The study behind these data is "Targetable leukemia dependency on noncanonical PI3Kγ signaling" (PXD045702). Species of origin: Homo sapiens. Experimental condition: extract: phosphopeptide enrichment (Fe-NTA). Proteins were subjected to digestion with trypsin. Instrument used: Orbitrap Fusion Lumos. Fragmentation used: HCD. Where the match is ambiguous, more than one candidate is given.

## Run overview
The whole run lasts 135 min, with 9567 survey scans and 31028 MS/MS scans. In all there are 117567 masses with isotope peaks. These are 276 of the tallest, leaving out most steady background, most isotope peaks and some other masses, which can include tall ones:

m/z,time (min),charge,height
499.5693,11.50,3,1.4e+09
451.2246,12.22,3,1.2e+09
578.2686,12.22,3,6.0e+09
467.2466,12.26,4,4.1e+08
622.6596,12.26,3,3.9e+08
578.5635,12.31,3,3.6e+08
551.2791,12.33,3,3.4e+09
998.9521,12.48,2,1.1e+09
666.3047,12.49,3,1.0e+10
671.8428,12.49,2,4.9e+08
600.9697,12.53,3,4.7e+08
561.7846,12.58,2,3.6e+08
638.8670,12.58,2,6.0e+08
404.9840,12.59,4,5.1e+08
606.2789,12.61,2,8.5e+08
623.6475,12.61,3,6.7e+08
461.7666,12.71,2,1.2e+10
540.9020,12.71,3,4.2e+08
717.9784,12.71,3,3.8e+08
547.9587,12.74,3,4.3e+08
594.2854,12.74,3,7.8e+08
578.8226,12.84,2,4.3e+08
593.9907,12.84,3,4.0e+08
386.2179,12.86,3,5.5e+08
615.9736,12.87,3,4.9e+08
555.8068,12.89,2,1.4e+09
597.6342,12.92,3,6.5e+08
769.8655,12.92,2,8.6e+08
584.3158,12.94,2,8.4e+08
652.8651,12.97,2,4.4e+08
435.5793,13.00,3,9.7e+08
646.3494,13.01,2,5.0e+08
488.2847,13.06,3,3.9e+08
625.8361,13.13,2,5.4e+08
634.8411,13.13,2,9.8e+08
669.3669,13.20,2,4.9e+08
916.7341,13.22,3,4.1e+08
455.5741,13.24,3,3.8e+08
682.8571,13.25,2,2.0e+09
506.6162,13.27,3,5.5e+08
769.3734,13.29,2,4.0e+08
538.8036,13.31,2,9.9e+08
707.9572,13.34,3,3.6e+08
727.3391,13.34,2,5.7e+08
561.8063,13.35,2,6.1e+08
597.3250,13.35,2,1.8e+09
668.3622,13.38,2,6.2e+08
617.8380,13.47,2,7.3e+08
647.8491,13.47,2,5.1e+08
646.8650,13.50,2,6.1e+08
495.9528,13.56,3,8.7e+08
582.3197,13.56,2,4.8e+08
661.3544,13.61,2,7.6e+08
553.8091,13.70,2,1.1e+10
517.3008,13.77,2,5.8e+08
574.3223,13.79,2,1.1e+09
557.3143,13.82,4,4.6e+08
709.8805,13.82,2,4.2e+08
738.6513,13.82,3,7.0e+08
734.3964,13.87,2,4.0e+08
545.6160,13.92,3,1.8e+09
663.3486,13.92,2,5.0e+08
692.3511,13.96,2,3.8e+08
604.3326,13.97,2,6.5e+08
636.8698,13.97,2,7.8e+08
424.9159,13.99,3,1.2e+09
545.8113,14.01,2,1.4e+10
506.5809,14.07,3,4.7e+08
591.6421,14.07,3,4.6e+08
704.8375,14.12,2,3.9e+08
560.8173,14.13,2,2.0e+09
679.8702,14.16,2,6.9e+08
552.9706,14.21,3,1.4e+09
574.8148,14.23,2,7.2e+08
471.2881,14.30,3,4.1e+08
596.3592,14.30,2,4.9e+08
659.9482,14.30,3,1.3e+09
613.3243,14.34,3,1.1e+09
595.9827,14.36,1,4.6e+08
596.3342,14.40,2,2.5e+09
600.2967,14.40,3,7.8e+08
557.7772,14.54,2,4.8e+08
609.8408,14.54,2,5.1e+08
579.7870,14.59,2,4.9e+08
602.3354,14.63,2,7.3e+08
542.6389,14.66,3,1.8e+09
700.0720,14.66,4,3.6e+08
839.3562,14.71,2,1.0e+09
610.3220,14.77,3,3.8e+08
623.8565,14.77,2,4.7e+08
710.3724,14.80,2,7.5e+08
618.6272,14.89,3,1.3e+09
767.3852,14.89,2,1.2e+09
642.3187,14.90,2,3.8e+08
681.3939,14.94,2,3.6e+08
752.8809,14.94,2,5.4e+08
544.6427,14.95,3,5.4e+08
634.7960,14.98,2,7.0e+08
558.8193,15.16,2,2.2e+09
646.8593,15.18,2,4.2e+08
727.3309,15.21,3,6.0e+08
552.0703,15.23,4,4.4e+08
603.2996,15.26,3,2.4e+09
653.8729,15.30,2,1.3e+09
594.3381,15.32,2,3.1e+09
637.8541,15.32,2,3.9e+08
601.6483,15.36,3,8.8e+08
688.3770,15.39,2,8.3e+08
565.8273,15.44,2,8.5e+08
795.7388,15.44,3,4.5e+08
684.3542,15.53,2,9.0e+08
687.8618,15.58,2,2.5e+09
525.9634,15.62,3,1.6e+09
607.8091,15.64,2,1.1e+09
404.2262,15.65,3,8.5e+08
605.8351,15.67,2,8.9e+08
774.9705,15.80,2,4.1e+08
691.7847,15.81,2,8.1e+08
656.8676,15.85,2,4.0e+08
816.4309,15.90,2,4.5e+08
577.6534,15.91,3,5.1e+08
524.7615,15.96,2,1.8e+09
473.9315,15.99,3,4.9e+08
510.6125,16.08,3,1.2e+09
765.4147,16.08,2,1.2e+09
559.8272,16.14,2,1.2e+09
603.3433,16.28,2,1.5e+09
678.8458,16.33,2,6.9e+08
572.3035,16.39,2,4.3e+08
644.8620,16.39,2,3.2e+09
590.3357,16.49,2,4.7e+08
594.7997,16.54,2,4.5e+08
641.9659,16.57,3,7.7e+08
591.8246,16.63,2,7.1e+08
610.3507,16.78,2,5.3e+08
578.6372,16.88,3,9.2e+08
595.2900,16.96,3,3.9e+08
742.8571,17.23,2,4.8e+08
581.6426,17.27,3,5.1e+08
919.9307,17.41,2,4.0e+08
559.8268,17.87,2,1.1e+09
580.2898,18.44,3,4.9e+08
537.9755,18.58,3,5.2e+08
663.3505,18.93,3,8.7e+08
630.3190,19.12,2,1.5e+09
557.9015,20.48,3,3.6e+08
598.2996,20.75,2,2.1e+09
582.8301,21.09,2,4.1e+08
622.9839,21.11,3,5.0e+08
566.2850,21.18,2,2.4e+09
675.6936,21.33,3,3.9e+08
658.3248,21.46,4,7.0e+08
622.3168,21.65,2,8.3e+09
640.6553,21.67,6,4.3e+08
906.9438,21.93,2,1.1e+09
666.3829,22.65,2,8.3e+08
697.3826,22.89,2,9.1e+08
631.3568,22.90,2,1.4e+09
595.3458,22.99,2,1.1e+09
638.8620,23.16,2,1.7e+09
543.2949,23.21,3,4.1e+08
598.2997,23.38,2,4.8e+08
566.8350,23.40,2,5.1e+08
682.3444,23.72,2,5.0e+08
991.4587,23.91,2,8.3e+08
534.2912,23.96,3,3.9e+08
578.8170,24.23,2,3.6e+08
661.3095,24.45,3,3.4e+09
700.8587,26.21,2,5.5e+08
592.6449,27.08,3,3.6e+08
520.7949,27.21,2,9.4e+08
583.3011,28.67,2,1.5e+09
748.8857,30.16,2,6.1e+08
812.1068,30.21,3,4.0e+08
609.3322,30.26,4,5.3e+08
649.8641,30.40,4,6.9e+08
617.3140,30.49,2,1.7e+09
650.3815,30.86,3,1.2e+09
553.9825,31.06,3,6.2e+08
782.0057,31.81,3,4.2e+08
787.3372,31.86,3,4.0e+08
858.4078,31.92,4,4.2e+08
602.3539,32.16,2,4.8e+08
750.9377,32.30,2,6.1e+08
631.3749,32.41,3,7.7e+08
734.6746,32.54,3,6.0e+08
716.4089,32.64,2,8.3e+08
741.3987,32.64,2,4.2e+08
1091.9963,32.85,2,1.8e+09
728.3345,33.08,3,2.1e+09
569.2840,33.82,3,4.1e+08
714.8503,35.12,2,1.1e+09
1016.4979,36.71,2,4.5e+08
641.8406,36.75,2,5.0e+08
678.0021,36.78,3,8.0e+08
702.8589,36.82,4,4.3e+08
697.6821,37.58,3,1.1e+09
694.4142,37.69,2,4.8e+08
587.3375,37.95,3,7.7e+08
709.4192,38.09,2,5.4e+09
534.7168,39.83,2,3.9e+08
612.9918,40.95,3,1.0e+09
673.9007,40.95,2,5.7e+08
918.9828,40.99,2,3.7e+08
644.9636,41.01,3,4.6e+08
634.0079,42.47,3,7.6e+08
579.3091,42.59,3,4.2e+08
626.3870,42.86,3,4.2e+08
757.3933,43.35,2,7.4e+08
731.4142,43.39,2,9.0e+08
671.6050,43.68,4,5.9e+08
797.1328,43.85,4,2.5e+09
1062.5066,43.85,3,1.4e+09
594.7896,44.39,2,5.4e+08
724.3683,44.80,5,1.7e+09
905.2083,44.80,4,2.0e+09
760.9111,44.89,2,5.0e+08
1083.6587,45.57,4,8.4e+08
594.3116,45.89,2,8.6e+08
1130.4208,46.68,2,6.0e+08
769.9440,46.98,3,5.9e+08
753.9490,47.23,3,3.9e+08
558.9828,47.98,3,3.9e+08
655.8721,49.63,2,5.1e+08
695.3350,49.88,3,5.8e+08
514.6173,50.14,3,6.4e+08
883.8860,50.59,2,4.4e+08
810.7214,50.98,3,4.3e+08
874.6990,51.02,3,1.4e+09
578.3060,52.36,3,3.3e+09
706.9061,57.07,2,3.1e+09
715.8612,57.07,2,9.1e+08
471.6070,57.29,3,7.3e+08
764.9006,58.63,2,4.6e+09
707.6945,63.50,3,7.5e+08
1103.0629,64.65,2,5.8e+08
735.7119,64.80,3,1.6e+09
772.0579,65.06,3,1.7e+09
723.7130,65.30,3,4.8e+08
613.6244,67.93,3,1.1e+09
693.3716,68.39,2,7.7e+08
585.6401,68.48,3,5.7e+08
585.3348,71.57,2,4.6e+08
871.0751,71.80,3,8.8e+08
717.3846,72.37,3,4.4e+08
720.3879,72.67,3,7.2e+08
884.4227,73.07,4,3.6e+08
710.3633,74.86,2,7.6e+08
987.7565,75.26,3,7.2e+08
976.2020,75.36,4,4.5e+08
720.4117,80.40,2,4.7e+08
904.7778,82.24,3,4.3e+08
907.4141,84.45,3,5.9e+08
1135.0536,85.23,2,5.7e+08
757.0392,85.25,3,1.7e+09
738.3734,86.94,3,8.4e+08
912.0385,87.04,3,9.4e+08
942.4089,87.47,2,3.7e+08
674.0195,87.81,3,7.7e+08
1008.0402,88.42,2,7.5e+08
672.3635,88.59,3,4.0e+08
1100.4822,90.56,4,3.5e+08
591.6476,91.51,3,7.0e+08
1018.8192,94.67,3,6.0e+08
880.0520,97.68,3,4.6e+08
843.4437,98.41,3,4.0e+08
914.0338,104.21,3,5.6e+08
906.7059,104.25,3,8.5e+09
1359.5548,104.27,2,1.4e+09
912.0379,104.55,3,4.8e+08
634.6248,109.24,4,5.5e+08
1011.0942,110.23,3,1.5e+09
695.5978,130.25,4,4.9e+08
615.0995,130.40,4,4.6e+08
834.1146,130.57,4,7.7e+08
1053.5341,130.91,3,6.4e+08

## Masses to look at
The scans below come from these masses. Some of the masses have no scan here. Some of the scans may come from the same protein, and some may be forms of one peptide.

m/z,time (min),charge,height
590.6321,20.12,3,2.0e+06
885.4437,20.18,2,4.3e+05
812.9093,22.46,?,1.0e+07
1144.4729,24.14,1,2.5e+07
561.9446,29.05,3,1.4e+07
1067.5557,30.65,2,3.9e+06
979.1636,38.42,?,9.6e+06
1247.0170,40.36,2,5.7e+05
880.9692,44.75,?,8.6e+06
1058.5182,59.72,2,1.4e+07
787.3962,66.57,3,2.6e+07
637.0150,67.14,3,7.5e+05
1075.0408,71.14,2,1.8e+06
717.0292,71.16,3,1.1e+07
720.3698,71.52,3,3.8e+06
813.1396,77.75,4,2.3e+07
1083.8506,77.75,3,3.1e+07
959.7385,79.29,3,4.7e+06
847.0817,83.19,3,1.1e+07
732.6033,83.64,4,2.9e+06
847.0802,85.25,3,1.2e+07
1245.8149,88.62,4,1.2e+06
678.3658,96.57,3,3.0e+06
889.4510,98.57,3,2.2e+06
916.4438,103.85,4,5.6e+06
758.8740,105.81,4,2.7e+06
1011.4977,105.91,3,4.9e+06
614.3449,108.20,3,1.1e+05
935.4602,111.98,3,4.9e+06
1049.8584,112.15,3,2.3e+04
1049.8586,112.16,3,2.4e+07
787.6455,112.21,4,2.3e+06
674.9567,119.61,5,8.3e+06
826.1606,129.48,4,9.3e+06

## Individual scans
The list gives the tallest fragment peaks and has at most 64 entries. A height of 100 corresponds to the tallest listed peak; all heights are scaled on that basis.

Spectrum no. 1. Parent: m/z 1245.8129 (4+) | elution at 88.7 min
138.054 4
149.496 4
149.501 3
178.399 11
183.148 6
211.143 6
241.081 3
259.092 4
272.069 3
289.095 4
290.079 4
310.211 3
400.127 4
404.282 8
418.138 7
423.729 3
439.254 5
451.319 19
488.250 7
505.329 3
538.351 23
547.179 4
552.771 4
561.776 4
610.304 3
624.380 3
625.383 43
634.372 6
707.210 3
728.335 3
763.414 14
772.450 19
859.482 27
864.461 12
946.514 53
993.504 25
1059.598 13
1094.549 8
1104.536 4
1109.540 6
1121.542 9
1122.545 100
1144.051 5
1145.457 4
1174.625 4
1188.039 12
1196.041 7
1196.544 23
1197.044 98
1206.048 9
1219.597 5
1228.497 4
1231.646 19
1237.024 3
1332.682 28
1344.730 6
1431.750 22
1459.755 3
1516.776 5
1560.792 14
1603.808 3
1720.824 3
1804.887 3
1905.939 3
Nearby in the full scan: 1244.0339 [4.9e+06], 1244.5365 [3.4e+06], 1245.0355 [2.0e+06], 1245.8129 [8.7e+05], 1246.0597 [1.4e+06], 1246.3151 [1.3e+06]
Peak assignments:
y1: 451.32
y2: 538.35
y3: 625.38
y4: 772.45
y5: 859.48
y6: 946.51
y7: 1059.60
y8: 1174.63
y9: 1231.65
y10: 1344.73
y11: 1459.76
y12: 1516.78
y13: 1603.81
y16: 1804.89
y17: 1905.94
y20^2: 1109.54
b1: 404.28
b2: 505.33
b3: 634.37
b4: 763.41
b5: 864.46
b6: 993.50
b7: 1122.55
b8: 1219.60
b9: 1332.68
b10: 1431.75
b11: 1560.79
b12: 1720.82
y21-H3PO4^2: 1144.05
b7-H2O: 1104.54
a7: 1094.55
int PI-CO: 183.15
int PI: 211.14
int EE-H2O: 241.08
int EE: 259.09
int EC[+57.0215]-H2O: 272.07
int C[+57.0215]Q: 289.10
int EC[+57.0215]: 290.08
int PIV: 310.21
int EC[+57.0215]Q-H2O: 400.13
int EC[+57.0215]Q: 418.14
int EPIV: 439.25
int EC[+57.0215]QE: 547.18
ID: [+304.2071]-VTEETEEPIVEC[+57.0215]QEC[+57.0215]ETEVS[+79.9663]PSQTGGSSGDLGDISSFSSK[+304.2071], 0.90

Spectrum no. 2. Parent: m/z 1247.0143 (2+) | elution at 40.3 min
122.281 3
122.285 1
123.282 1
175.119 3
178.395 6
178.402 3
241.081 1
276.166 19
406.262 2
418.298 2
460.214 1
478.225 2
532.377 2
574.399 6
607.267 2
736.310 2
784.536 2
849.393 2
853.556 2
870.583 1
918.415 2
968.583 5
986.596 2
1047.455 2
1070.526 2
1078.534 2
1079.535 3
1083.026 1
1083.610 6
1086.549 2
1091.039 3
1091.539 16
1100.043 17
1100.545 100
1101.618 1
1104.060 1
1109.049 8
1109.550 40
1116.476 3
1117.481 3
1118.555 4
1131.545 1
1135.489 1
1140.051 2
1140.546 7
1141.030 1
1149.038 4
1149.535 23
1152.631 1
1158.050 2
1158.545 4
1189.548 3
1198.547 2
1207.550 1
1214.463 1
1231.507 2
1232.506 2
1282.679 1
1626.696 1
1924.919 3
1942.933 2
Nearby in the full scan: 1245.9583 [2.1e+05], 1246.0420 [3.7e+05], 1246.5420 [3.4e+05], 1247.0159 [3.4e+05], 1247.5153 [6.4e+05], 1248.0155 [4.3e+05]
Peak assignments:
y1: 175.12
y2: 276.17
y4: 478.23
y5: 607.27
y6: 736.31
y7: 849.39
b1: 418.30
b2: 574.40
b4: 784.54
y4-H2O: 460.21
y8-H3PO4: 918.42
y9-H3PO4: 1047.46
y10-H3PO4: 1214.46
b5-H3PO4: 853.56
b6-H3PO4: 968.58
b7-H3PO4: 1083.61
ID: [+304.2071]-LRPIS[+79.9663]DDS[+79.9663]ES[+79.9663]IEESDTR, 0.95

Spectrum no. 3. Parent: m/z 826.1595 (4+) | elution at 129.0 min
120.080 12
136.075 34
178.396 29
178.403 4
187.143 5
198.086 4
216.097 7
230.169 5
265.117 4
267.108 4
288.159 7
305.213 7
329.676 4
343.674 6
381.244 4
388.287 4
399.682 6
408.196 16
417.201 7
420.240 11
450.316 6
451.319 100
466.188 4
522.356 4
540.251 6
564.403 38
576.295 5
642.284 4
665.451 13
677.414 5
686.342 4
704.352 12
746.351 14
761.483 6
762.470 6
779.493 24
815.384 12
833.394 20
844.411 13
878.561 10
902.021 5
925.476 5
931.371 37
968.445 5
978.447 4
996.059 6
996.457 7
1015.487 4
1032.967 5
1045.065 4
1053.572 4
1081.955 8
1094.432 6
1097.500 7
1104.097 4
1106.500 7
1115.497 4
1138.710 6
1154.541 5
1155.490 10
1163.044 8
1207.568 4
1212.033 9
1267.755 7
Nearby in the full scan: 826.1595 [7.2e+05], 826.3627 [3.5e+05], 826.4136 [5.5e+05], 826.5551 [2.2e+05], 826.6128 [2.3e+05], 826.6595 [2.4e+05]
Peak assignments:
y1: 451.32
y2: 564.40
y3: 665.45
y4: 779.49
y5: 878.56
y7: 1138.71
y8: 1267.76
y13^2: 902.02
y15^2: 996.06
y16^2: 1053.57
y17^2: 1104.10
b1: 420.24
b5: 931.37
b6: 1094.43
b16^2: 1081.96
b17^2: 1155.49
b18^2: 1212.03
y4-H2O: 761.48
y4-NH3: 762.47
y4-H2O^2: 381.24
y16-NH3^2: 1045.07
b3-H3PO4: 576.30
b4-H3PO4: 704.35
b5-H3PO4: 833.39
b6-H3PO4: 996.46
b7-H3PO4: 1097.50
b15-H3PO4^2: 968.45
b16-H3PO4^2: 1032.97
b17-H3PO4^2: 1106.50
b18-H3PO4^2: 1163.04
int NT-H2O: 198.09
int NT: 216.10
int YT: 265.12
int HE: 267.11
imm(F): 120.08
imm(Y): 136.08
whole tag: 305.21
ID: [+304.2071]-DSS[+79.9663]QEYTDSTGIDLHEFLVNTLK[+304.2071] isolated at M+1, 0.55; else [+304.2071]-DS[+79.9663]SQEYTDSTGIDLHEFLVNTLK[+304.2071] isolated at M+1, 0.40
The site of the modification is ambiguous.

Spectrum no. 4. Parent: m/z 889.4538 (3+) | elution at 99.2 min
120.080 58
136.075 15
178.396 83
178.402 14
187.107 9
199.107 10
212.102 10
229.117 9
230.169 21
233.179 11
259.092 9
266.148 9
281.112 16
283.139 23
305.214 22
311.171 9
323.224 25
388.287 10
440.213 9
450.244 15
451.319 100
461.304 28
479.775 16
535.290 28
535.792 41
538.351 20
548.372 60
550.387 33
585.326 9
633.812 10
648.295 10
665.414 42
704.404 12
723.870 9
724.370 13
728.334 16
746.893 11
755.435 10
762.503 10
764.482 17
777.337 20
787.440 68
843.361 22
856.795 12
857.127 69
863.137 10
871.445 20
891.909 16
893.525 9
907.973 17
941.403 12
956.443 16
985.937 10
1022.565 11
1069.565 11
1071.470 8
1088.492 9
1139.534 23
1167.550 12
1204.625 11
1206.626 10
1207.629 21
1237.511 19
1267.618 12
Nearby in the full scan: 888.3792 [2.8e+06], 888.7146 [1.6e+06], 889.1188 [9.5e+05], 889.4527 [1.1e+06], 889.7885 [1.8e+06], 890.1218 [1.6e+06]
Peak assignments: none made
ID: unidentified

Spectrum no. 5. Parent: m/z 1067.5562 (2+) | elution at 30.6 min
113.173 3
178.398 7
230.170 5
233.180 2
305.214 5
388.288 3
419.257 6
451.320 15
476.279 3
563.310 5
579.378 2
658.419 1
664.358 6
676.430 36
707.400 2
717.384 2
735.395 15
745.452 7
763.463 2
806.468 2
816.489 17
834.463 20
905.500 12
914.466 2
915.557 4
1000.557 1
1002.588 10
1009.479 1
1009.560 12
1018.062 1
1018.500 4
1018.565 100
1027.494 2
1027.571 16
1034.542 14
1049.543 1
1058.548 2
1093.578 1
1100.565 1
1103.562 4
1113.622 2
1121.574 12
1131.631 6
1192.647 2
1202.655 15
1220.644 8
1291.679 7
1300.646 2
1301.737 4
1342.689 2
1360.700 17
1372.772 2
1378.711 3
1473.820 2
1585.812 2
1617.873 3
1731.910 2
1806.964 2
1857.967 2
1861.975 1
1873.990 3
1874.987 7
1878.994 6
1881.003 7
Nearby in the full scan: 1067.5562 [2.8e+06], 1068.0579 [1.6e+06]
Peak assignments:
y1: 451.32
y2: 579.38
y3: 676.43
y5: 914.47
y7: 1100.57
y9: 1300.65
b1: 419.26
b2: 476.28
b3: 563.31
b4: 664.36
b5: 735.40
b6: 834.46
b7: 905.50
b8: 1034.54
b9: 1121.57
b10: 1220.64
b11: 1291.68
y3-H2O: 658.42
y4-H3PO4: 745.45
y5-H3PO4: 816.49
y6-H3PO4: 915.56
y7-H3PO4: 1002.59
y8-H3PO4: 1131.63
y10-H3PO4: 1301.74
y11-H3PO4: 1372.77
y12-H3PO4: 1473.82
y14-H3PO4: 1617.87
b5-H2O: 717.38
b9-H2O: 1103.56
b12-H3PO4: 1360.70
b14-H3PO4: 1585.81
a5: 707.40
a6: 806.47
a9: 1093.58
a10: 1192.65
prec-H3PO4^2: 1018.57
prec-H2O^2: 1058.55
whole tag: 305.21
ID: [+304.2071]-NGSTAVAESVAS[+79.9663]PQK[+304.2071], 0.99

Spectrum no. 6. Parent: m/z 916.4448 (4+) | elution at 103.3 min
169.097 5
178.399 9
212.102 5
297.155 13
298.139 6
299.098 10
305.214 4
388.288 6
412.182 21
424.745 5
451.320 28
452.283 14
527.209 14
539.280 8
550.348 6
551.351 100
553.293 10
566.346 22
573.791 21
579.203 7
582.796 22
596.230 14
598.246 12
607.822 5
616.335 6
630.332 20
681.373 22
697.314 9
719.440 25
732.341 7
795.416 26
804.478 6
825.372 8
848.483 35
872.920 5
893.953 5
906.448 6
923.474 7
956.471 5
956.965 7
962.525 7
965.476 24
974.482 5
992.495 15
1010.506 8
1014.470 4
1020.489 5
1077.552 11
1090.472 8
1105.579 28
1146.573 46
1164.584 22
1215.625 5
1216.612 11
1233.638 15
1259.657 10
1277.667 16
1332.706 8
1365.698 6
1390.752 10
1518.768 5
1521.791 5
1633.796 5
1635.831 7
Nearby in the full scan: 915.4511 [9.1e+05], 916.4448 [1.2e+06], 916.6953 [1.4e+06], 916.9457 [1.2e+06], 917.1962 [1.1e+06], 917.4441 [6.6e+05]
Peak assignments:
y1: 451.32
y2: 566.35
y3: 681.37
y4: 795.42
y5: 923.47
y6: 1090.47
y15^2: 1014.47
b1: 452.28
b2: 551.35
b4: 719.44
b5: 848.48
b6: 962.53
b7: 1077.55
b8: 1164.58
b9: 1277.67
b10: 1390.75
b11: 1521.79
b12: 1635.83
y5-NH3: 906.45
y6-H3PO4: 992.50
y7-H3PO4: 1105.58
y7-H3PO4^2: 553.29
y8-H3PO4: 1233.64
y9-H3PO4: 1332.71
y11-H3PO4: 1518.77
y12-H3PO4: 1633.80
y15-H3PO4^2: 965.48
b8-H2O: 1146.57
b9-H2O: 1259.66
int PA: 169.10
int NP: 212.10
int PAQ: 297.16
int PAE: 298.14
int PAEN: 412.18
int PAEND: 527.21
int PAQDGE: 598.25
whole tag: 305.21
ID: [+304.2071]-FVPAENDSILMNPAQDGEVQLS[+79.9663]QNDDK[+304.2071], 0.99

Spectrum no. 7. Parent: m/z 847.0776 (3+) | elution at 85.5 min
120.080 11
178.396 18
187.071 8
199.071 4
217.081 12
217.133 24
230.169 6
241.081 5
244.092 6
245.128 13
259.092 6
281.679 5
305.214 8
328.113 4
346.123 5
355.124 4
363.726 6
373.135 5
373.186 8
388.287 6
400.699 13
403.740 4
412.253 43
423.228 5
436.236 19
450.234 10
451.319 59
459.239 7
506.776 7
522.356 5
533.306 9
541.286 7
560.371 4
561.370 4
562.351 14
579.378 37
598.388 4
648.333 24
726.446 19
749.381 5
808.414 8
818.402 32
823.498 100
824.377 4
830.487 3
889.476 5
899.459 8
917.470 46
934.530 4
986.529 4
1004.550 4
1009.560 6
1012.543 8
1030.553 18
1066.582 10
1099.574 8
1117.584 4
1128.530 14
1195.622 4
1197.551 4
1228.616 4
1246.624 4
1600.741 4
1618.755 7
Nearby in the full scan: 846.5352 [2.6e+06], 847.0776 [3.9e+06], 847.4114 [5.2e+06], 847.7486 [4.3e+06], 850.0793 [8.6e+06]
Peak assignments:
y1: 451.32
y2: 579.38
y3: 726.45
y3^2: 363.73
y4: 823.50
y4^2: 412.25
y6: 1009.56
y7: 1066.58
y8: 1195.62
b2: 533.31
b3: 648.33
b4: 749.38
b7: 1128.53
y2-H2O: 561.37
y2-NH3: 562.35
y2-NH3^2: 281.68
y4-NH3^2: 403.74
y5-H2O: 934.53
b5-H3PO4: 818.40
b6-H3PO4: 917.47
b7-H3PO4: 1030.55
b8-H3PO4: 1117.58
b8-H2O: 1197.55
b9-H3PO4: 1246.62
b13-H3PO4: 1618.76
int EG: 187.07
int DT-H2O: 199.07
int DT: 217.08
int PF-CO: 217.13
int EE-H2O: 241.08
int EGG: 244.09
int PF: 245.13
int EE: 259.09
int SEE-H2O: 328.11
int SEE: 346.12
int EEGG: 373.14
int PFQ: 373.19
imm(F): 120.08
whole tag: 305.21
ID: [+304.2071]-PMDTS[+79.9663]VLSEEGGEPFQK[+304.2071], 0.98

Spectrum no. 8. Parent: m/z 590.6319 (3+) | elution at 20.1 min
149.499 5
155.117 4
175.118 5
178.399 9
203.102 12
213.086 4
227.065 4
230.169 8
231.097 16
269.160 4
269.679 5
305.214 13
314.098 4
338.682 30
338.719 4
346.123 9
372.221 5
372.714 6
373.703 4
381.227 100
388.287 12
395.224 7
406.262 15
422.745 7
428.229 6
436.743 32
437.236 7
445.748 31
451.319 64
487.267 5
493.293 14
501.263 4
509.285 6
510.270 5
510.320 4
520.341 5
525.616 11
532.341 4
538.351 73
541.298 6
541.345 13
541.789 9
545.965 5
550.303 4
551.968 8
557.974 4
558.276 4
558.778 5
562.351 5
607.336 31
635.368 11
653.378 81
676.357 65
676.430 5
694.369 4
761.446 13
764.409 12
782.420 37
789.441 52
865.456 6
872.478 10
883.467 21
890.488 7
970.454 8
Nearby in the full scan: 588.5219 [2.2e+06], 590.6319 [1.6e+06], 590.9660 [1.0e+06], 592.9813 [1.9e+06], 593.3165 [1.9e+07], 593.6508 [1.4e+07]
Peak assignments:
y1: 451.32
y2: 538.35
y2^2: 269.68
y3: 653.38
y4: 782.42
y5: 883.47
b1: 406.26
b2: 493.29
b3: 607.34
y2-H2O: 520.34
y3-H2O: 635.37
y4-H2O: 764.41
y5-H2O: 865.46
b4-H3PO4: 676.36
b5-H3PO4: 789.44
b6-H3PO4: 890.49
b6-H2O: 970.45
prec-H3PO4^3: 557.97
int TE-CO: 203.10
int TE-H2O: 213.09
int TE: 231.10
int TED: 346.12
whole tag: 305.21
ID: [+304.2071]-TSNS[+79.9663]LTEDSK[+304.2071], 0.99

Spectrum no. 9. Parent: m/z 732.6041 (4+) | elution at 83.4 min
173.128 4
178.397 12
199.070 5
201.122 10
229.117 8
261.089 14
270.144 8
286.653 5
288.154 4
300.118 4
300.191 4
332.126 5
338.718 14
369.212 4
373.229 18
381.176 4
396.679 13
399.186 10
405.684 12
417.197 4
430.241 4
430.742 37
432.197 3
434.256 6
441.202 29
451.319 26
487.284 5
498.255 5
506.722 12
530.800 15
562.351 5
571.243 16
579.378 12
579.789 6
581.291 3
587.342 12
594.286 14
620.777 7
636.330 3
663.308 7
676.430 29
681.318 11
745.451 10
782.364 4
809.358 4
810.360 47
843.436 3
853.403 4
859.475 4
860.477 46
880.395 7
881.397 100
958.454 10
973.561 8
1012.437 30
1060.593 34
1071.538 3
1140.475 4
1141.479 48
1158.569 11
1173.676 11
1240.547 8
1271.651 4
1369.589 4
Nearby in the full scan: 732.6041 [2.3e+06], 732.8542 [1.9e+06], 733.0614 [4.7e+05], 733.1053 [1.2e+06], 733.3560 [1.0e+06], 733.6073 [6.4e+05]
Peak assignments:
y1: 451.32
y2: 579.38
y3: 676.43
y3^2: 338.72
y5: 958.45
y6: 1071.54
y7: 1158.57
y7^2: 579.79
y8: 1271.65
y8^2: 636.33
b1: 434.26
b2: 594.29
b3: 681.32
b4: 810.36
b5: 881.40
b6: 1012.44
b7: 1141.48
b8: 1240.55
b9: 1369.59
y2-NH3: 562.35
y4-H3PO4: 745.45
y4-H3PO4^2: 373.23
y5-H3PO4: 860.48
y5-H3PO4^2: 430.74
y6-H3PO4: 973.56
y6-H3PO4^2: 487.28
y7-H3PO4: 1060.59
y7-H3PO4^2: 530.80
y8-H3PO4: 1173.68
y8-H3PO4^2: 587.34
b3-H2O: 663.31
a4: 782.36
a5: 853.40
int IS-CO: 173.13
int IS: 201.12
int EV: 229.12
int ME: 261.09
int TSV-H2O: 270.14
int TSV: 288.15
int SVI: 300.19
int EAM: 332.13
int VETS: 417.20
ID: [+304.2071]-EC[+57.0215]SEAMEVETSVISIDS[+79.9663]PQK[+304.2071], 0.99

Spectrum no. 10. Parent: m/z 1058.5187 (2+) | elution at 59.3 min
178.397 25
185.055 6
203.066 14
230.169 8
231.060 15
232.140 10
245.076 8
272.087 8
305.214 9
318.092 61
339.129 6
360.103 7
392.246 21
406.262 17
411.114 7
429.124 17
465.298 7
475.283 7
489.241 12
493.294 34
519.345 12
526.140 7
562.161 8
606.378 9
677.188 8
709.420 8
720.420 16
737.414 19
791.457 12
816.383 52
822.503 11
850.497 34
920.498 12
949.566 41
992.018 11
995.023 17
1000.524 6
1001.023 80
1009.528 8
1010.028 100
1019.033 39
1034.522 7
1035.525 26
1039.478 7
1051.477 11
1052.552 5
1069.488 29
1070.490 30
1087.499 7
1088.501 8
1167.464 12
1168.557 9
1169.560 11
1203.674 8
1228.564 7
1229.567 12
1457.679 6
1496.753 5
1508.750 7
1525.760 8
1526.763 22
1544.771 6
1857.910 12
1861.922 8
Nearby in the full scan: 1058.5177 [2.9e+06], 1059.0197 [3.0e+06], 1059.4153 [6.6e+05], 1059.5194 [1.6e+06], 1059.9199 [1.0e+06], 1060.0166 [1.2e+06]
Peak assignments:
y2: 232.14
y4: 489.24
y7: 816.38
y10: 1167.46
b1: 392.25
b2: 493.29
b4: 737.41
b5: 850.50
b6: 949.57
y10-H3PO4: 1069.49
y11-H3PO4: 1168.56
y14-H3PO4: 1525.76
b2-H2O: 475.28
a2: 465.30
a4: 709.42
a5: 822.50
prec-H3PO4^2: 1009.53
whole tag: 305.21
y10-H3PO4 M+1: 1070.49
y11-H3PO4 M+1: 1169.56
ID: [+304.2071]-STPFIVPSS[+79.9663]PTEQEGR, 0.90; else [+304.2071]-STPFIVPS[+79.9663]SPTEQEGR, 0.10
The site of the modification is ambiguous.

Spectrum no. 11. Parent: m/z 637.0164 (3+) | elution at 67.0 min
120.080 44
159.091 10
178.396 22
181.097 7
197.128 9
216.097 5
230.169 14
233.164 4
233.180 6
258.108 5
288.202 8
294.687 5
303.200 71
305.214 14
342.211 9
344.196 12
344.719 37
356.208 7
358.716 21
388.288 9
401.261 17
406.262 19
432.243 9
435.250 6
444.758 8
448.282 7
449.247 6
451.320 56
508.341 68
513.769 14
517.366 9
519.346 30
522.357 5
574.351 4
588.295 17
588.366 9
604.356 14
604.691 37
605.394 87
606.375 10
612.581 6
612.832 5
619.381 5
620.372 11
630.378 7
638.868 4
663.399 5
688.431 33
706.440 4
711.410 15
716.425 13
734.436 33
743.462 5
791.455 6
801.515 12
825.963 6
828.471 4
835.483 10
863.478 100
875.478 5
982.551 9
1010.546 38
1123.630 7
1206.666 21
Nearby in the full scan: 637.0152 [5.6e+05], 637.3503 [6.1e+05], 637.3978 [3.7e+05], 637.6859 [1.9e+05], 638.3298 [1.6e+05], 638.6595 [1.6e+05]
Peak assignments:
y1: 451.32
y2: 508.34
y3: 605.39
y3^2: 303.20
b1: 406.26
b2: 519.35
b3: 606.38
b4: 734.44
b5: 863.48
b6: 1010.55
b7: 1123.63
y3-NH3^2: 294.69
y4-H3PO4: 688.43
y4-H3PO4^2: 344.72
y5-H3PO4: 801.52
y5-H3PO4^2: 401.26
b3-H2O: 588.37
b4-H2O: 716.43
b8-H3PO4: 1206.67
a4: 706.44
a5: 835.48
a6: 982.55
prec-H3PO4^3: 604.36
int SQ: 216.10
int QE: 258.11
imm(F): 120.08
whole tag: 305.21
ID: [+304.2071]-TISQEFLT[+79.9663]PGK[+304.2071], 0.99

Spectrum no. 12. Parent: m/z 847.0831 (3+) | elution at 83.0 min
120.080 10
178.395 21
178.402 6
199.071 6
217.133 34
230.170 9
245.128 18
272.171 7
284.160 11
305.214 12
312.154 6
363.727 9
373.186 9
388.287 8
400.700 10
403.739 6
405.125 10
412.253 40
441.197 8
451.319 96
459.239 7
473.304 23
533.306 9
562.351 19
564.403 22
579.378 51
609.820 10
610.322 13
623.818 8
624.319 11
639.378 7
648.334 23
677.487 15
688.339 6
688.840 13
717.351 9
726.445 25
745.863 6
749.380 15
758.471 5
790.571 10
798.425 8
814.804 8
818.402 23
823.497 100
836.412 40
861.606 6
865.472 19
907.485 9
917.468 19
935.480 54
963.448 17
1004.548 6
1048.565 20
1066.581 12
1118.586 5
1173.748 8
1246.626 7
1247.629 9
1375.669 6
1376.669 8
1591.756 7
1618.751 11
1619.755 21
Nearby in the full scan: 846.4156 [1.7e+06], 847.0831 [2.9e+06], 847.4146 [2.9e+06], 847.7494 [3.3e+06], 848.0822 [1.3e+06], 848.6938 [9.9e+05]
Same precursor as scan 7, but 2 min earlier. A modification may sit on another residue here, which would move the fragments between the two sites. The peaks in common include that scan's b4, y1, y2, y3, y3^2, y4, y4^2 and y7.
Peak assignments:
y1: 451.32
y2: 579.38
y3: 726.45
y3^2: 363.73
y4: 823.50
y4^2: 412.25
y7: 1066.58
b2: 533.31
b3: 648.33
b4: 749.38
b5: 836.41
b6: 935.48
b7: 1048.57
y2-NH3: 562.35
y4-NH3^2: 403.74
b5-H2O: 818.40
b6-H2O: 917.47
b9-H3PO4: 1246.63
b10-H3PO4: 1375.67
b13-H3PO4: 1618.75
a6: 907.49
int PF-CO: 217.13
int PF: 245.13
int PFQ: 373.19
imm(F): 120.08
whole tag: 305.21
b9-H3PO4 M+1: 1247.63
b10-H3PO4 M+1: 1376.67
ID: [+304.2071]-PMDTSVLS[+79.9663]EEGGEPFQK[+304.2071], 0.99

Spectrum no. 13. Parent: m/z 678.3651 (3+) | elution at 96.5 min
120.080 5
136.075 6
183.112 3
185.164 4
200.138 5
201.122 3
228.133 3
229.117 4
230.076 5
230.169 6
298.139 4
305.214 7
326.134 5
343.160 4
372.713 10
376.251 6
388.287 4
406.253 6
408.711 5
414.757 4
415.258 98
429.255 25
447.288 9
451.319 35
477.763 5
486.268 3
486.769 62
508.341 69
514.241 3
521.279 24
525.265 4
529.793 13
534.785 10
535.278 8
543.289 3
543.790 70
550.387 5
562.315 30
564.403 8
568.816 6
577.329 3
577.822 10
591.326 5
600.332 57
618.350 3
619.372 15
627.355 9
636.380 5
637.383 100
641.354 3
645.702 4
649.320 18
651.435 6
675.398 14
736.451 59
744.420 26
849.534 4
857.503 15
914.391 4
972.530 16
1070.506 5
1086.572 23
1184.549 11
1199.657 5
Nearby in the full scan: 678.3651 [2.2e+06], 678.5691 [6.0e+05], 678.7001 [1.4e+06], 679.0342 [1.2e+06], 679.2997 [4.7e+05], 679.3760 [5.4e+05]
Peak assignments:
y1: 451.32
y2: 508.34
y3: 637.38
y4: 736.45
y5: 849.53
b1: 376.25
b2: 447.29
b3: 562.32
b4: 675.40
b7: 1070.51
b8: 1184.55
y3-H2O: 619.37
b5-H3PO4: 744.42
b6-H3PO4: 857.50
b7-H3PO4: 972.53
b8-H3PO4: 1086.57
b9-H3PO4: 1199.66
prec-H3PO4^3: 645.70
int NL-CO: 200.14
int DI-CO: 201.12
int NL: 228.13
int DI: 229.12
int DN: 230.08
int LDN: 343.16
whole tag: 305.21
ID: [+304.2071]-AADIS[+79.9663]LDNLVEGK[+304.2071], 0.99

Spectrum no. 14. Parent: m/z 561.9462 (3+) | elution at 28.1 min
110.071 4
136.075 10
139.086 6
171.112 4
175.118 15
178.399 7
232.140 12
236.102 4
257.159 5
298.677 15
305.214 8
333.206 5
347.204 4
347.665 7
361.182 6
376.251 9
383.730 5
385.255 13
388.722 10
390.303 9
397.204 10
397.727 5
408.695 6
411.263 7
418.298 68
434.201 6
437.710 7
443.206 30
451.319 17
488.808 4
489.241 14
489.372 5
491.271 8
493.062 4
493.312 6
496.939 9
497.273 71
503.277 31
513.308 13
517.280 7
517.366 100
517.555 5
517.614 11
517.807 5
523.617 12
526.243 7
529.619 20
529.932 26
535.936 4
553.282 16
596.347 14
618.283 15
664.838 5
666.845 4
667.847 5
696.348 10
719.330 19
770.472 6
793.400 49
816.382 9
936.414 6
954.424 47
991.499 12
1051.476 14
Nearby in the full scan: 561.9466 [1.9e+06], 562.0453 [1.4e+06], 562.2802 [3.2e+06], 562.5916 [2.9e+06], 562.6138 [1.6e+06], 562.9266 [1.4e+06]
Relative to scan 10, the neutral mass is about 432.21 Da lighter. Shared peaks include that scan's y2, y4 and y7. Shifted by that mass: that scan's b5 to 418.30 (b1 here), b6 to 517.37 (b2 here).
Peak assignments:
y1: 175.12
y2: 232.14
y3: 361.18
y4: 489.24
y5: 618.28
y6: 719.33
y7: 816.38
y7^2: 408.70
b1: 418.30
b2: 517.37
y8-H3PO4^2: 443.21
b5-H3PO4: 770.47
a1: 390.30
a2: 489.37
whole tag: 305.21
ID: [+304.2071]-IVPSS[+79.9663]PTEQEGR, 0.95

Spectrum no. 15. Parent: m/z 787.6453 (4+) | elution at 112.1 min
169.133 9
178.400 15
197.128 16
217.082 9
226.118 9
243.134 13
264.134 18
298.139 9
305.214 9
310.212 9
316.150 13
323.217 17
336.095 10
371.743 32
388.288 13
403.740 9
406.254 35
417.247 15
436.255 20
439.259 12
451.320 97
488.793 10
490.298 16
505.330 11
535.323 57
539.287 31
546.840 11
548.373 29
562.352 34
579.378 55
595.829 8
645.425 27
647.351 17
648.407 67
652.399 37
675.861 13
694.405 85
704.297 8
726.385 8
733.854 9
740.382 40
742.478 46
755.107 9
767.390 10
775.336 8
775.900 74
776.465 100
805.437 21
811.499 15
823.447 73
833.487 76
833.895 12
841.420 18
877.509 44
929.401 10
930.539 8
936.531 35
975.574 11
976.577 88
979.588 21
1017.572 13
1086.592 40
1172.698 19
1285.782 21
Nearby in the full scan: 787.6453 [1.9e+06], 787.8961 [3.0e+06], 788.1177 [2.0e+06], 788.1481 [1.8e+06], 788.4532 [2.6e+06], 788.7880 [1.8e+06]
Peak assignments:
y1: 451.32
y2: 579.38
y3: 694.41
y4: 823.45
y5: 936.53
b1: 436.26
b2: 535.32
b3: 648.41
b4: 776.47
b5: 833.49
b6: 930.54
b7: 1017.57
y2-NH3: 562.35
y4-H2O: 805.44
b8-H3PO4: 1086.59
int TD: 217.08
int PQ: 226.12
int LE: 243.13
int VTD-H2O: 298.14
int VTD: 316.15
whole tag: 305.21
ID: [+304.2071]-MVIQGPSS[+79.9663]PQGEAMVTDVLEDQK[+304.2071], 0.95

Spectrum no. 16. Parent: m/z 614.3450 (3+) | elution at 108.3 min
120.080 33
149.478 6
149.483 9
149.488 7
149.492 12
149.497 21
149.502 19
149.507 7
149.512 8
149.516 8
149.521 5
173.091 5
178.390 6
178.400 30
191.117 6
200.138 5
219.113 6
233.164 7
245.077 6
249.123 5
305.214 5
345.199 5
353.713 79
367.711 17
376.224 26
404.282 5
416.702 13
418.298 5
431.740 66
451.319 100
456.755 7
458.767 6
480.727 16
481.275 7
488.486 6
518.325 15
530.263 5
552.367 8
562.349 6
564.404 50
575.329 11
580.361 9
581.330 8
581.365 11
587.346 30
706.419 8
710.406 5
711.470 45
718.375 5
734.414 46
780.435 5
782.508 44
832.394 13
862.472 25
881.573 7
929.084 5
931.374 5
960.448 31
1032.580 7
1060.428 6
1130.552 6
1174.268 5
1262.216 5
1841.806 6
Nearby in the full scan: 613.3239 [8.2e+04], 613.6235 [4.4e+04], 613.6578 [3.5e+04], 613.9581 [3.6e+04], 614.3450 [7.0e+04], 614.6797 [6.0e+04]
Peak assignments:
y1: 451.32
y2: 564.40
y3: 711.47
y4: 782.51
y5: 881.57
b1: 404.28
b2: 518.33
b4: 832.39
b5: 960.45
b7: 1130.55
b3-H3PO4: 587.35
b4-H3PO4: 734.41
b5-H3PO4: 862.47
b7-H3PO4: 1032.58
int AF-CO: 191.12
int AF: 219.11
imm(F): 120.08
whole tag: 305.21
ID: [+304.2071]-VNS[+79.9663]FQVAFLK[+304.2071], 0.99

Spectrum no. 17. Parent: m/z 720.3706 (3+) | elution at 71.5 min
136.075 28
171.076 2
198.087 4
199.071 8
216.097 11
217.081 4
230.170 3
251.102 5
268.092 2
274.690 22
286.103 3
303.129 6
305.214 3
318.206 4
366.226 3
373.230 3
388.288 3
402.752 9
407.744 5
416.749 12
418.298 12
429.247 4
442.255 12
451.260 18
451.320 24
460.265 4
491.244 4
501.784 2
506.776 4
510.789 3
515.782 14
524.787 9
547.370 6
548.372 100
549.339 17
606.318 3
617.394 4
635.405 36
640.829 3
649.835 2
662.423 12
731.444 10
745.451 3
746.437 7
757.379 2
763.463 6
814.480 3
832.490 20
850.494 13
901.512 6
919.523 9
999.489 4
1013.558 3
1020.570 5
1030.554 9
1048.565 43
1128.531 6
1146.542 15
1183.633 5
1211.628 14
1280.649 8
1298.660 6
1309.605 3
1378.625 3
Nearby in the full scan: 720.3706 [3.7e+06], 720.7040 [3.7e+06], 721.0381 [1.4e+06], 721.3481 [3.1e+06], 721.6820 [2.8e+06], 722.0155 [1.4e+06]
Peak assignments:
y1: 451.32
y2: 548.37
y2^2: 274.69
y3: 635.41
y3^2: 318.21
y4: 763.46
y5: 850.49
y6: 1013.56
b1: 418.30
b2: 549.34
b3: 662.42
b7: 1146.54
b8: 1309.61
y3-H2O: 617.39
y4-H2O: 745.45
y4-NH3: 746.44
y4-H2O^2: 373.23
y5-H2O^2: 416.75
y8-H2O^2: 606.32
b4-H3PO4: 731.44
b5-H3PO4: 832.49
b6-H3PO4: 919.52
b6-H2O: 999.49
b7-H3PO4: 1048.57
b7-H2O: 1128.53
b8-H3PO4: 1211.63
b9-H3PO4: 1298.66
b9-H2O: 1378.63
int SQ-H2O: 198.09
int SE-H2O: 199.07
int SQ: 216.10
int SE: 217.08
int YS: 251.10
int SQS: 303.13
imm(Y): 136.08
whole tag: 305.21
ID: [+304.2071]-LMLS[+79.9663]TSEYSQSPK[+304.2071], 0.98

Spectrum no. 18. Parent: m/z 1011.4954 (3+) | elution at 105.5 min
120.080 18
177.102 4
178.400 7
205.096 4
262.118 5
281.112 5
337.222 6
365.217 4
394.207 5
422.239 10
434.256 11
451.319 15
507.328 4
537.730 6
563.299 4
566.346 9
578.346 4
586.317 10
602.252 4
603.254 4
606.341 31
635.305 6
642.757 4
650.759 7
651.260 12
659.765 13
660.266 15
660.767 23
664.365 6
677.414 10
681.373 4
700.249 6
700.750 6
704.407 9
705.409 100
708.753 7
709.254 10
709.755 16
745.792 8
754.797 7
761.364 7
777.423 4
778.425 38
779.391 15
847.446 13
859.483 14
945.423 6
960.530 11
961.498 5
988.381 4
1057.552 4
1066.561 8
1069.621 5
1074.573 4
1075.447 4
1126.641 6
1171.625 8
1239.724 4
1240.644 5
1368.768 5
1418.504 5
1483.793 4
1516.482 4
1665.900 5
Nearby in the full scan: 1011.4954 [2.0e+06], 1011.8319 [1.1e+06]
Peak assignments:
y1: 451.32
y2: 566.35
y3: 681.37
y4: 778.43
y5: 945.42
y8^2: 635.31
b1: 434.26
b3: 606.34
b4: 705.41
b6: 859.48
b8: 1069.62
b9: 1126.64
b10: 1239.72
b11: 1368.77
b12: 1483.79
y5-H3PO4: 847.45
y6-H3PO4: 960.53
y7-H3PO4: 1074.57
y8-H3PO4: 1171.63
y8-H3PO4^2: 586.32
b14-H3PO4: 1665.90
a3: 578.35
a4: 677.41
int PGPL: 365.22
int PGPLG: 422.24
ID: [+304.2071]-ETAVPGPLGIEDIS[+79.9663]PNLS[+79.9663]PDDK[+304.2071], 0.99

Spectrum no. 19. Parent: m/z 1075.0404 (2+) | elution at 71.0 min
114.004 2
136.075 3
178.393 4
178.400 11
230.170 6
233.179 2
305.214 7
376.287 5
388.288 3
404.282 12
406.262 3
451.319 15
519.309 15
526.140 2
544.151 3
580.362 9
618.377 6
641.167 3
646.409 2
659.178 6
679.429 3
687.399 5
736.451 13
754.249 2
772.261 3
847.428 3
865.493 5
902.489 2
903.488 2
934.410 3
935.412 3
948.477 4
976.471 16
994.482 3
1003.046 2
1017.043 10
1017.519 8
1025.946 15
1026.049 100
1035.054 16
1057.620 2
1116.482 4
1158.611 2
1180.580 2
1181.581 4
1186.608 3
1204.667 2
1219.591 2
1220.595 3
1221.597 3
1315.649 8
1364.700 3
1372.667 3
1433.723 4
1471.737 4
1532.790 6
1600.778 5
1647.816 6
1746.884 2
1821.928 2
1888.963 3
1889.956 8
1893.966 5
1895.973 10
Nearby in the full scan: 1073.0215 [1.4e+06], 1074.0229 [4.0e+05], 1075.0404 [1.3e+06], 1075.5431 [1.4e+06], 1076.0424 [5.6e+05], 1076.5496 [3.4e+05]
Peak assignments:
y1: 451.32
y2: 580.36
y3: 679.43
y4: 736.45
y5: 865.49
y8: 1204.67
y9: 1364.70
b1: 404.28
b2: 519.31
b3: 618.38
y7-H2O: 1057.62
y10-H3PO4: 1433.72
y11-H3PO4: 1532.79
y12-H3PO4: 1647.82
b4-H3PO4: 687.40
b5-H3PO4: 847.43
b6-H3PO4: 976.47
b8-H3PO4: 1186.61
b9-H3PO4: 1315.65
b10-H3PO4: 1372.67
b11-H3PO4: 1471.74
b12-H3PO4: 1600.78
a1: 376.29
prec-H3PO4^2: 1026.05
whole tag: 305.21
ID: [+304.2071]-VDVS[+79.9663]C[+57.0215]EPLEGVEK[+304.2071], 0.99

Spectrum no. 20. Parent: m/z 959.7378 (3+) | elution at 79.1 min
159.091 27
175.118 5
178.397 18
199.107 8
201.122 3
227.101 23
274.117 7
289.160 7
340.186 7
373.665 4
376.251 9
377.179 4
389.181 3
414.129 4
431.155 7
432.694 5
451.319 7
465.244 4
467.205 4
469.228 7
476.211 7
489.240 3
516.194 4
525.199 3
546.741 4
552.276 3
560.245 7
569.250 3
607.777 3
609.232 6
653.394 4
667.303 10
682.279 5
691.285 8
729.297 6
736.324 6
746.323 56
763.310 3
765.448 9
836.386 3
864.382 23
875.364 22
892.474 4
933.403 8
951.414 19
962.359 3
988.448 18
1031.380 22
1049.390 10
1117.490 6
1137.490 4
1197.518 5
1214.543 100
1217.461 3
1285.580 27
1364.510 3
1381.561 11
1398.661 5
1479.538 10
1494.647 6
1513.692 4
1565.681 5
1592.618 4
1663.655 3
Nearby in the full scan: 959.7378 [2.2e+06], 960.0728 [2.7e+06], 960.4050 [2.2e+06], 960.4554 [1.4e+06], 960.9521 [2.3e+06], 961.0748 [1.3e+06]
Peak assignments:
y1: 175.12
y2: 289.16
y4: 489.24
y6: 746.32
y6^2: 373.67
y7: 875.36
y8: 988.45
y9: 1117.49
y10: 1214.54
y10^2: 607.78
y11: 1285.58
y12: 1398.66
y13: 1513.69
b1: 465.24
b2: 552.28
b3: 667.30
b5: 962.36
b6: 1049.39
b8: 1364.51
b9: 1479.54
b10: 1592.62
b11: 1663.66
y6-NH3: 729.30
y10-NH3: 1197.52
b4-H3PO4: 736.32
b5-H3PO4: 864.38
b6-H3PO4: 951.41
b6-H2O: 1031.38
b7-H3PO4: 1137.49
b7-H2O: 1217.46
b9-H3PO4: 1381.56
b10-H3PO4: 1494.65
b11-H3PO4: 1565.68
int PE-CO: 199.11
int PE: 227.10
int SW: 274.12
int PEI: 340.19
int WED: 431.16
int PEIE: 469.23
imm(W): 159.09
ID: [+304.2071]-C[+57.0215]SDS[+79.9663]QSWEDIAPEIEPC[+57.0215]AENR, 0.99

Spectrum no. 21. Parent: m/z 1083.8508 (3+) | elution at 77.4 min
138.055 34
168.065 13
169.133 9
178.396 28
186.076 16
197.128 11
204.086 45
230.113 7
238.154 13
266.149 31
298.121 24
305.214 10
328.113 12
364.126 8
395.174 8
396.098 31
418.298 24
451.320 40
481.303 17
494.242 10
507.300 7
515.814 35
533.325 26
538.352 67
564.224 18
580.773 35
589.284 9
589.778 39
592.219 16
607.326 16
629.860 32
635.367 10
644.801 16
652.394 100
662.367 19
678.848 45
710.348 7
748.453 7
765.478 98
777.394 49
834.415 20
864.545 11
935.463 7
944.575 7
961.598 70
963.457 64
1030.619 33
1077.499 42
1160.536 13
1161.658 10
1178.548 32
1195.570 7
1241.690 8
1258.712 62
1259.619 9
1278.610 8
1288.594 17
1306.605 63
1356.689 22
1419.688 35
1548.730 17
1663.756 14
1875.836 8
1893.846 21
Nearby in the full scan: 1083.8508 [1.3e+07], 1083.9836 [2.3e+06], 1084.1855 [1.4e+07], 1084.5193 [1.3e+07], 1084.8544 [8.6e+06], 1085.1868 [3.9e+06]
Peak assignments:
y1: 451.32
y2: 538.35
y3: 652.39
y4: 765.48
y5: 864.55
y6: 961.60
y6^2: 481.30
y9: 1356.69
y9^2: 678.85
b1: 418.30
b2: 533.33
b3: 662.37
b4: 777.39
b5: 834.42
b6: 963.46
b7: 1077.50
b8: 1178.55
b9: 1306.61
b10: 1419.69
b11: 1548.73
b12: 1663.76
b14: 1893.85
y3-NH3: 635.37
y4-NH3: 748.45
y6-NH3: 944.58
y7-H3PO4: 1030.62
y7-H3PO4^2: 515.81
y8-H3PO4: 1161.66
y9-H3PO4: 1258.71
y9-H3PO4^2: 629.86
b8-H2O: 1160.54
b9-H2O: 1288.59
b14-H2O: 1875.84
a6: 935.46
a9: 1278.61
int PV-CO: 169.13
int PV: 197.13
int TQ: 230.11
int S[+79.9663]PV: 364.13
int PMS[+79.9663]: 396.10
int PMS[+79.9663]PV: 592.22
whole tag: 305.21
ID: [+304.2071]-IDEDGENTQIEDTEPMS[+79.9663]PVLNSK[+304.2071], 0.99

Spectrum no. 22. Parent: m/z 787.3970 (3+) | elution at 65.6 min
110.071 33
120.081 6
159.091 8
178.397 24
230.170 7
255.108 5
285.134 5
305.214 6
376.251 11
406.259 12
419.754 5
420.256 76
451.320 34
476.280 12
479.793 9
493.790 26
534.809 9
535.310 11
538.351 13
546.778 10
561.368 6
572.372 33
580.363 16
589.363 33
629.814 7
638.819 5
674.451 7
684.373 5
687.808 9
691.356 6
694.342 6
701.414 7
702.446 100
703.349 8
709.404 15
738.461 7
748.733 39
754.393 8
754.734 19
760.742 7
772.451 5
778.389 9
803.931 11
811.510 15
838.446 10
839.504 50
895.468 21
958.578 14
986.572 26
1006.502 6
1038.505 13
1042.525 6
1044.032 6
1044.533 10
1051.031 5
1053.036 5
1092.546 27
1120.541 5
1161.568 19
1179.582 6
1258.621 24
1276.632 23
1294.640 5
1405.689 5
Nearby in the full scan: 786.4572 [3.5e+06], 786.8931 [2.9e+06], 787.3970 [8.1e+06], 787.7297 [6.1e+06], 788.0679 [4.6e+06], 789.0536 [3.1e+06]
Peak assignments:
y1: 451.32
y2: 580.36
y3: 709.40
y4: 838.45
y5: 895.47
y9^2: 687.81
b2: 476.28
b3: 589.36
b4: 702.45
b5: 839.50
b5^2: 420.26
b6: 986.57
b6^2: 493.79
y6-NH3: 1006.50
y7-H3PO4: 1092.55
y7-H3PO4^2: 546.78
y8-H3PO4: 1179.58
y9-H3PO4: 1276.63
y9-H3PO4^2: 638.82
b10-H3PO4^2: 684.37
a3: 561.37
a4: 674.45
a5: 811.51
a6: 958.58
prec-H3PO4^3: 754.73
int HF: 285.13
imm(H): 110.07
imm(F): 120.08
whole tag: 305.21
ID: [+304.2071]-GNLLHFPSS[+79.9663]QGEEEK[+304.2071], 0.90; else [+304.2071]-GNLLHFPS[+79.9663]SQGEEEK[+304.2071], 0.10
The site of the modification is ambiguous.

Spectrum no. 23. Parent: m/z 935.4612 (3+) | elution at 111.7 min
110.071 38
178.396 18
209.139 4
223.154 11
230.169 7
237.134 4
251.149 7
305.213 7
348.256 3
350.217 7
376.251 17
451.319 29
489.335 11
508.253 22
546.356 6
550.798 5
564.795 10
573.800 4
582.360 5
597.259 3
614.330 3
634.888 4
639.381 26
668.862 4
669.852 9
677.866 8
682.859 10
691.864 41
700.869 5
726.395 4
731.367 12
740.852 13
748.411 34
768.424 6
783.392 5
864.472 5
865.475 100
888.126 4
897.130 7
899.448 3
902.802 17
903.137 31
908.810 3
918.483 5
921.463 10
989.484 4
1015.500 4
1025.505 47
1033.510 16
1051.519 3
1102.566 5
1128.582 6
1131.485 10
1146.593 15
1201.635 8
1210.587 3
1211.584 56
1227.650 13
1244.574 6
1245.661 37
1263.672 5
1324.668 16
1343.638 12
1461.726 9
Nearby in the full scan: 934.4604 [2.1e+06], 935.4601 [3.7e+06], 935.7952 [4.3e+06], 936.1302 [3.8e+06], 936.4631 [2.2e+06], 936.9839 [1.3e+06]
Peak assignments:
y1: 451.32
y2: 582.36
y3: 639.38
y4: 768.42
y5: 865.48
y6: 1025.51
y7: 1211.58
y8: 1324.67
y9: 1461.73
y9^2: 731.37
b1: 376.25
b2: 489.34
b3: 546.36
b5: 748.41
b8: 1131.49
b9: 1244.57
b10: 1343.64
b11^2: 740.85
b7-H3PO4: 918.48
b8-H3PO4: 1033.51
b9-H3PO4: 1146.59
b10-H3PO4: 1245.66
b11-H3PO4^2: 691.86
b14-H3PO4^2: 921.46
a1: 348.26
prec-H3PO4^3: 902.80
int VH-CO: 209.14
int HI-CO: 223.15
int VH: 237.13
int HI: 251.15
int IVH: 350.22
int HIWC[+57.0215]: 597.26
imm(H): 110.07
whole tag: 305.21
prec-H3PO4^3 M+1: 903.14
ID: [+304.2071]-AIGSDTS[+79.9663]DIVHIWC[+57.0215]PEGMK[+304.2071], 0.55; else [+304.2071]-AIGSDT[+79.9663]SDIVHIWC[+57.0215]PEGMK[+304.2071], 0.30; else [+304.2071]-AIGS[+79.9663]DTSDIVHIWC[+57.0215]PEGMK[+304.2071], 0.10
The site of the modification is ambiguous.

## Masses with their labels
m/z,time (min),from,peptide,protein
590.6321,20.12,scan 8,[+304.2071]-TSNS[+79.9663]LTEDSK[+304.2071],TP53BP1
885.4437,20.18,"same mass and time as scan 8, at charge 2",[+304.2071]-TSNS[+79.9663]LTEDSK[+304.2071],TP53BP1
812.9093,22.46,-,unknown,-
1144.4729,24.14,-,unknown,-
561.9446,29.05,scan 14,[+304.2071]-IVPSS[+79.9663]PTEQEGR,TP53BP1
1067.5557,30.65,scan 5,[+304.2071]-NGSTAVAESVAS[+79.9663]PQK[+304.2071],TP53BP1
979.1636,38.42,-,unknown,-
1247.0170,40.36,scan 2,[+304.2071]-LRPIS[+79.9663]DDS[+79.9663]ES[+79.9663]IEESDTR,CENPU
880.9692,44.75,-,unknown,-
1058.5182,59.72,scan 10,[+304.2071]-STPFIVPSS[+79.9663]PTEQEGR (site uncertain),TP53BP1
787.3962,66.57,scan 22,[+304.2071]-GNLLHFPSS[+79.9663]QGEEEK[+304.2071] (site uncertain),TP53BP1
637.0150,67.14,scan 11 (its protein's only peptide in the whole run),[+304.2071]-TISQEFLT[+79.9663]PGK[+304.2071],NEXN (rests on one peptide)
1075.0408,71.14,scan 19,[+304.2071]-VDVS[+79.9663]C[+57.0215]EPLEGVEK[+304.2071],TP53BP1
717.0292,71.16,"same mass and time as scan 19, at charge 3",[+304.2071]-VDVS[+79.9663]C[+57.0215]EPLEGVEK[+304.2071],TP53BP1
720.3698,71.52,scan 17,[+304.2071]-LMLS[+79.9663]TSEYSQSPK[+304.2071],TP53BP1
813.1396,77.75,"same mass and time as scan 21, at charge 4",[+304.2071]-IDEDGENTQIEDTEPMS[+79.9663]PVLNSK[+304.2071],TP53BP1
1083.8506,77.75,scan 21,[+304.2071]-IDEDGENTQIEDTEPMS[+79.9663]PVLNSK[+304.2071],TP53BP1
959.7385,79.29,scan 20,[+304.2071]-C[+57.0215]SDS[+79.9663]QSWEDIAPEIEPC[+57.0215]AENR,TP53BP1
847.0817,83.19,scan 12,[+304.2071]-PMDTSVLS[+79.9663]EEGGEPFQK[+304.2071],TP53BP1
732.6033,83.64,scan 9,[+304.2071]-EC[+57.0215]SEAMEVETSVISIDS[+79.9663]PQK[+304.2071],TP53BP1
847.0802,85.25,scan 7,[+304.2071]-PMDTS[+79.9663]VLSEEGGEPFQK[+304.2071],TP53BP1
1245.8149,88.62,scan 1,[+304.2071]-VTEETEEPIVEC[+57.0215]QEC[+57.0215]ETEVS[+79.9663]PSQTGGSSGDLGDISSFSSK[+304.2071],TP53BP1
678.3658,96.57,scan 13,[+304.2071]-AADIS[+79.9663]LDNLVEGK[+304.2071],TP53BP1
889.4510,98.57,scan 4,unknown,-
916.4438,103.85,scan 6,[+304.2071]-FVPAENDSILMNPAQDGEVQLS[+79.9663]QNDDK[+304.2071],TP53BP1
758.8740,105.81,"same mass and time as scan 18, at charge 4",[+304.2071]-ETAVPGPLGIEDIS[+79.9663]PNLS[+79.9663]PDDK[+304.2071],TP53BP1
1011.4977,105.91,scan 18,[+304.2071]-ETAVPGPLGIEDIS[+79.9663]PNLS[+79.9663]PDDK[+304.2071],TP53BP1
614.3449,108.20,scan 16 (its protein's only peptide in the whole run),[+304.2071]-VNS[+79.9663]FQVAFLK[+304.2071],UBE3D (rests on one peptide)
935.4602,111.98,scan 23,[+304.2071]-AIGSDTS[+79.9663]DIVHIWC[+57.0215]PEGMK[+304.2071] (site uncertain),CENPU
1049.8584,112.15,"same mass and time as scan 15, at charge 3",[+304.2071]-MVIQGPSS[+79.9663]PQGEAMVTDVLEDQK[+304.2071],TP53BP1
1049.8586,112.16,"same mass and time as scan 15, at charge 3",[+304.2071]-MVIQGPSS[+79.9663]PQGEAMVTDVLEDQK[+304.2071],TP53BP1
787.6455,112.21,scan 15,[+304.2071]-MVIQGPSS[+79.9663]PQGEAMVTDVLEDQK[+304.2071],TP53BP1
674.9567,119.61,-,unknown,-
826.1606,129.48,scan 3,[+304.2071]-DSS[+79.9663]QEYTDSTGIDLHEFLVNTLK[+304.2071] isolated at M+1 (site uncertain),R3HDM1 (or a close relative)

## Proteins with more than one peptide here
- Scans 1, 5, 6, 7, 8, 9, 10, 12, 13, 14, 15, 17, 18, 19, 20, 21 and 22: 16 peptides of TP53-binding protein 1 (TP53BP1, Q12888). These scans cover residues 372-387, 391-407, 515-527, 536-585, 711-730, 768-801, 859-868, 1017-1031, 1060-1074, 1107-1129, 1269-1308, 1413-1434 and 1614-1626 of its 1972 residues.
- Scans 2 and 23: 2 peptides of Centromere protein U (CENPU, Q71F23). These scans cover residues 132-148 and 226-244 of its 418 residues.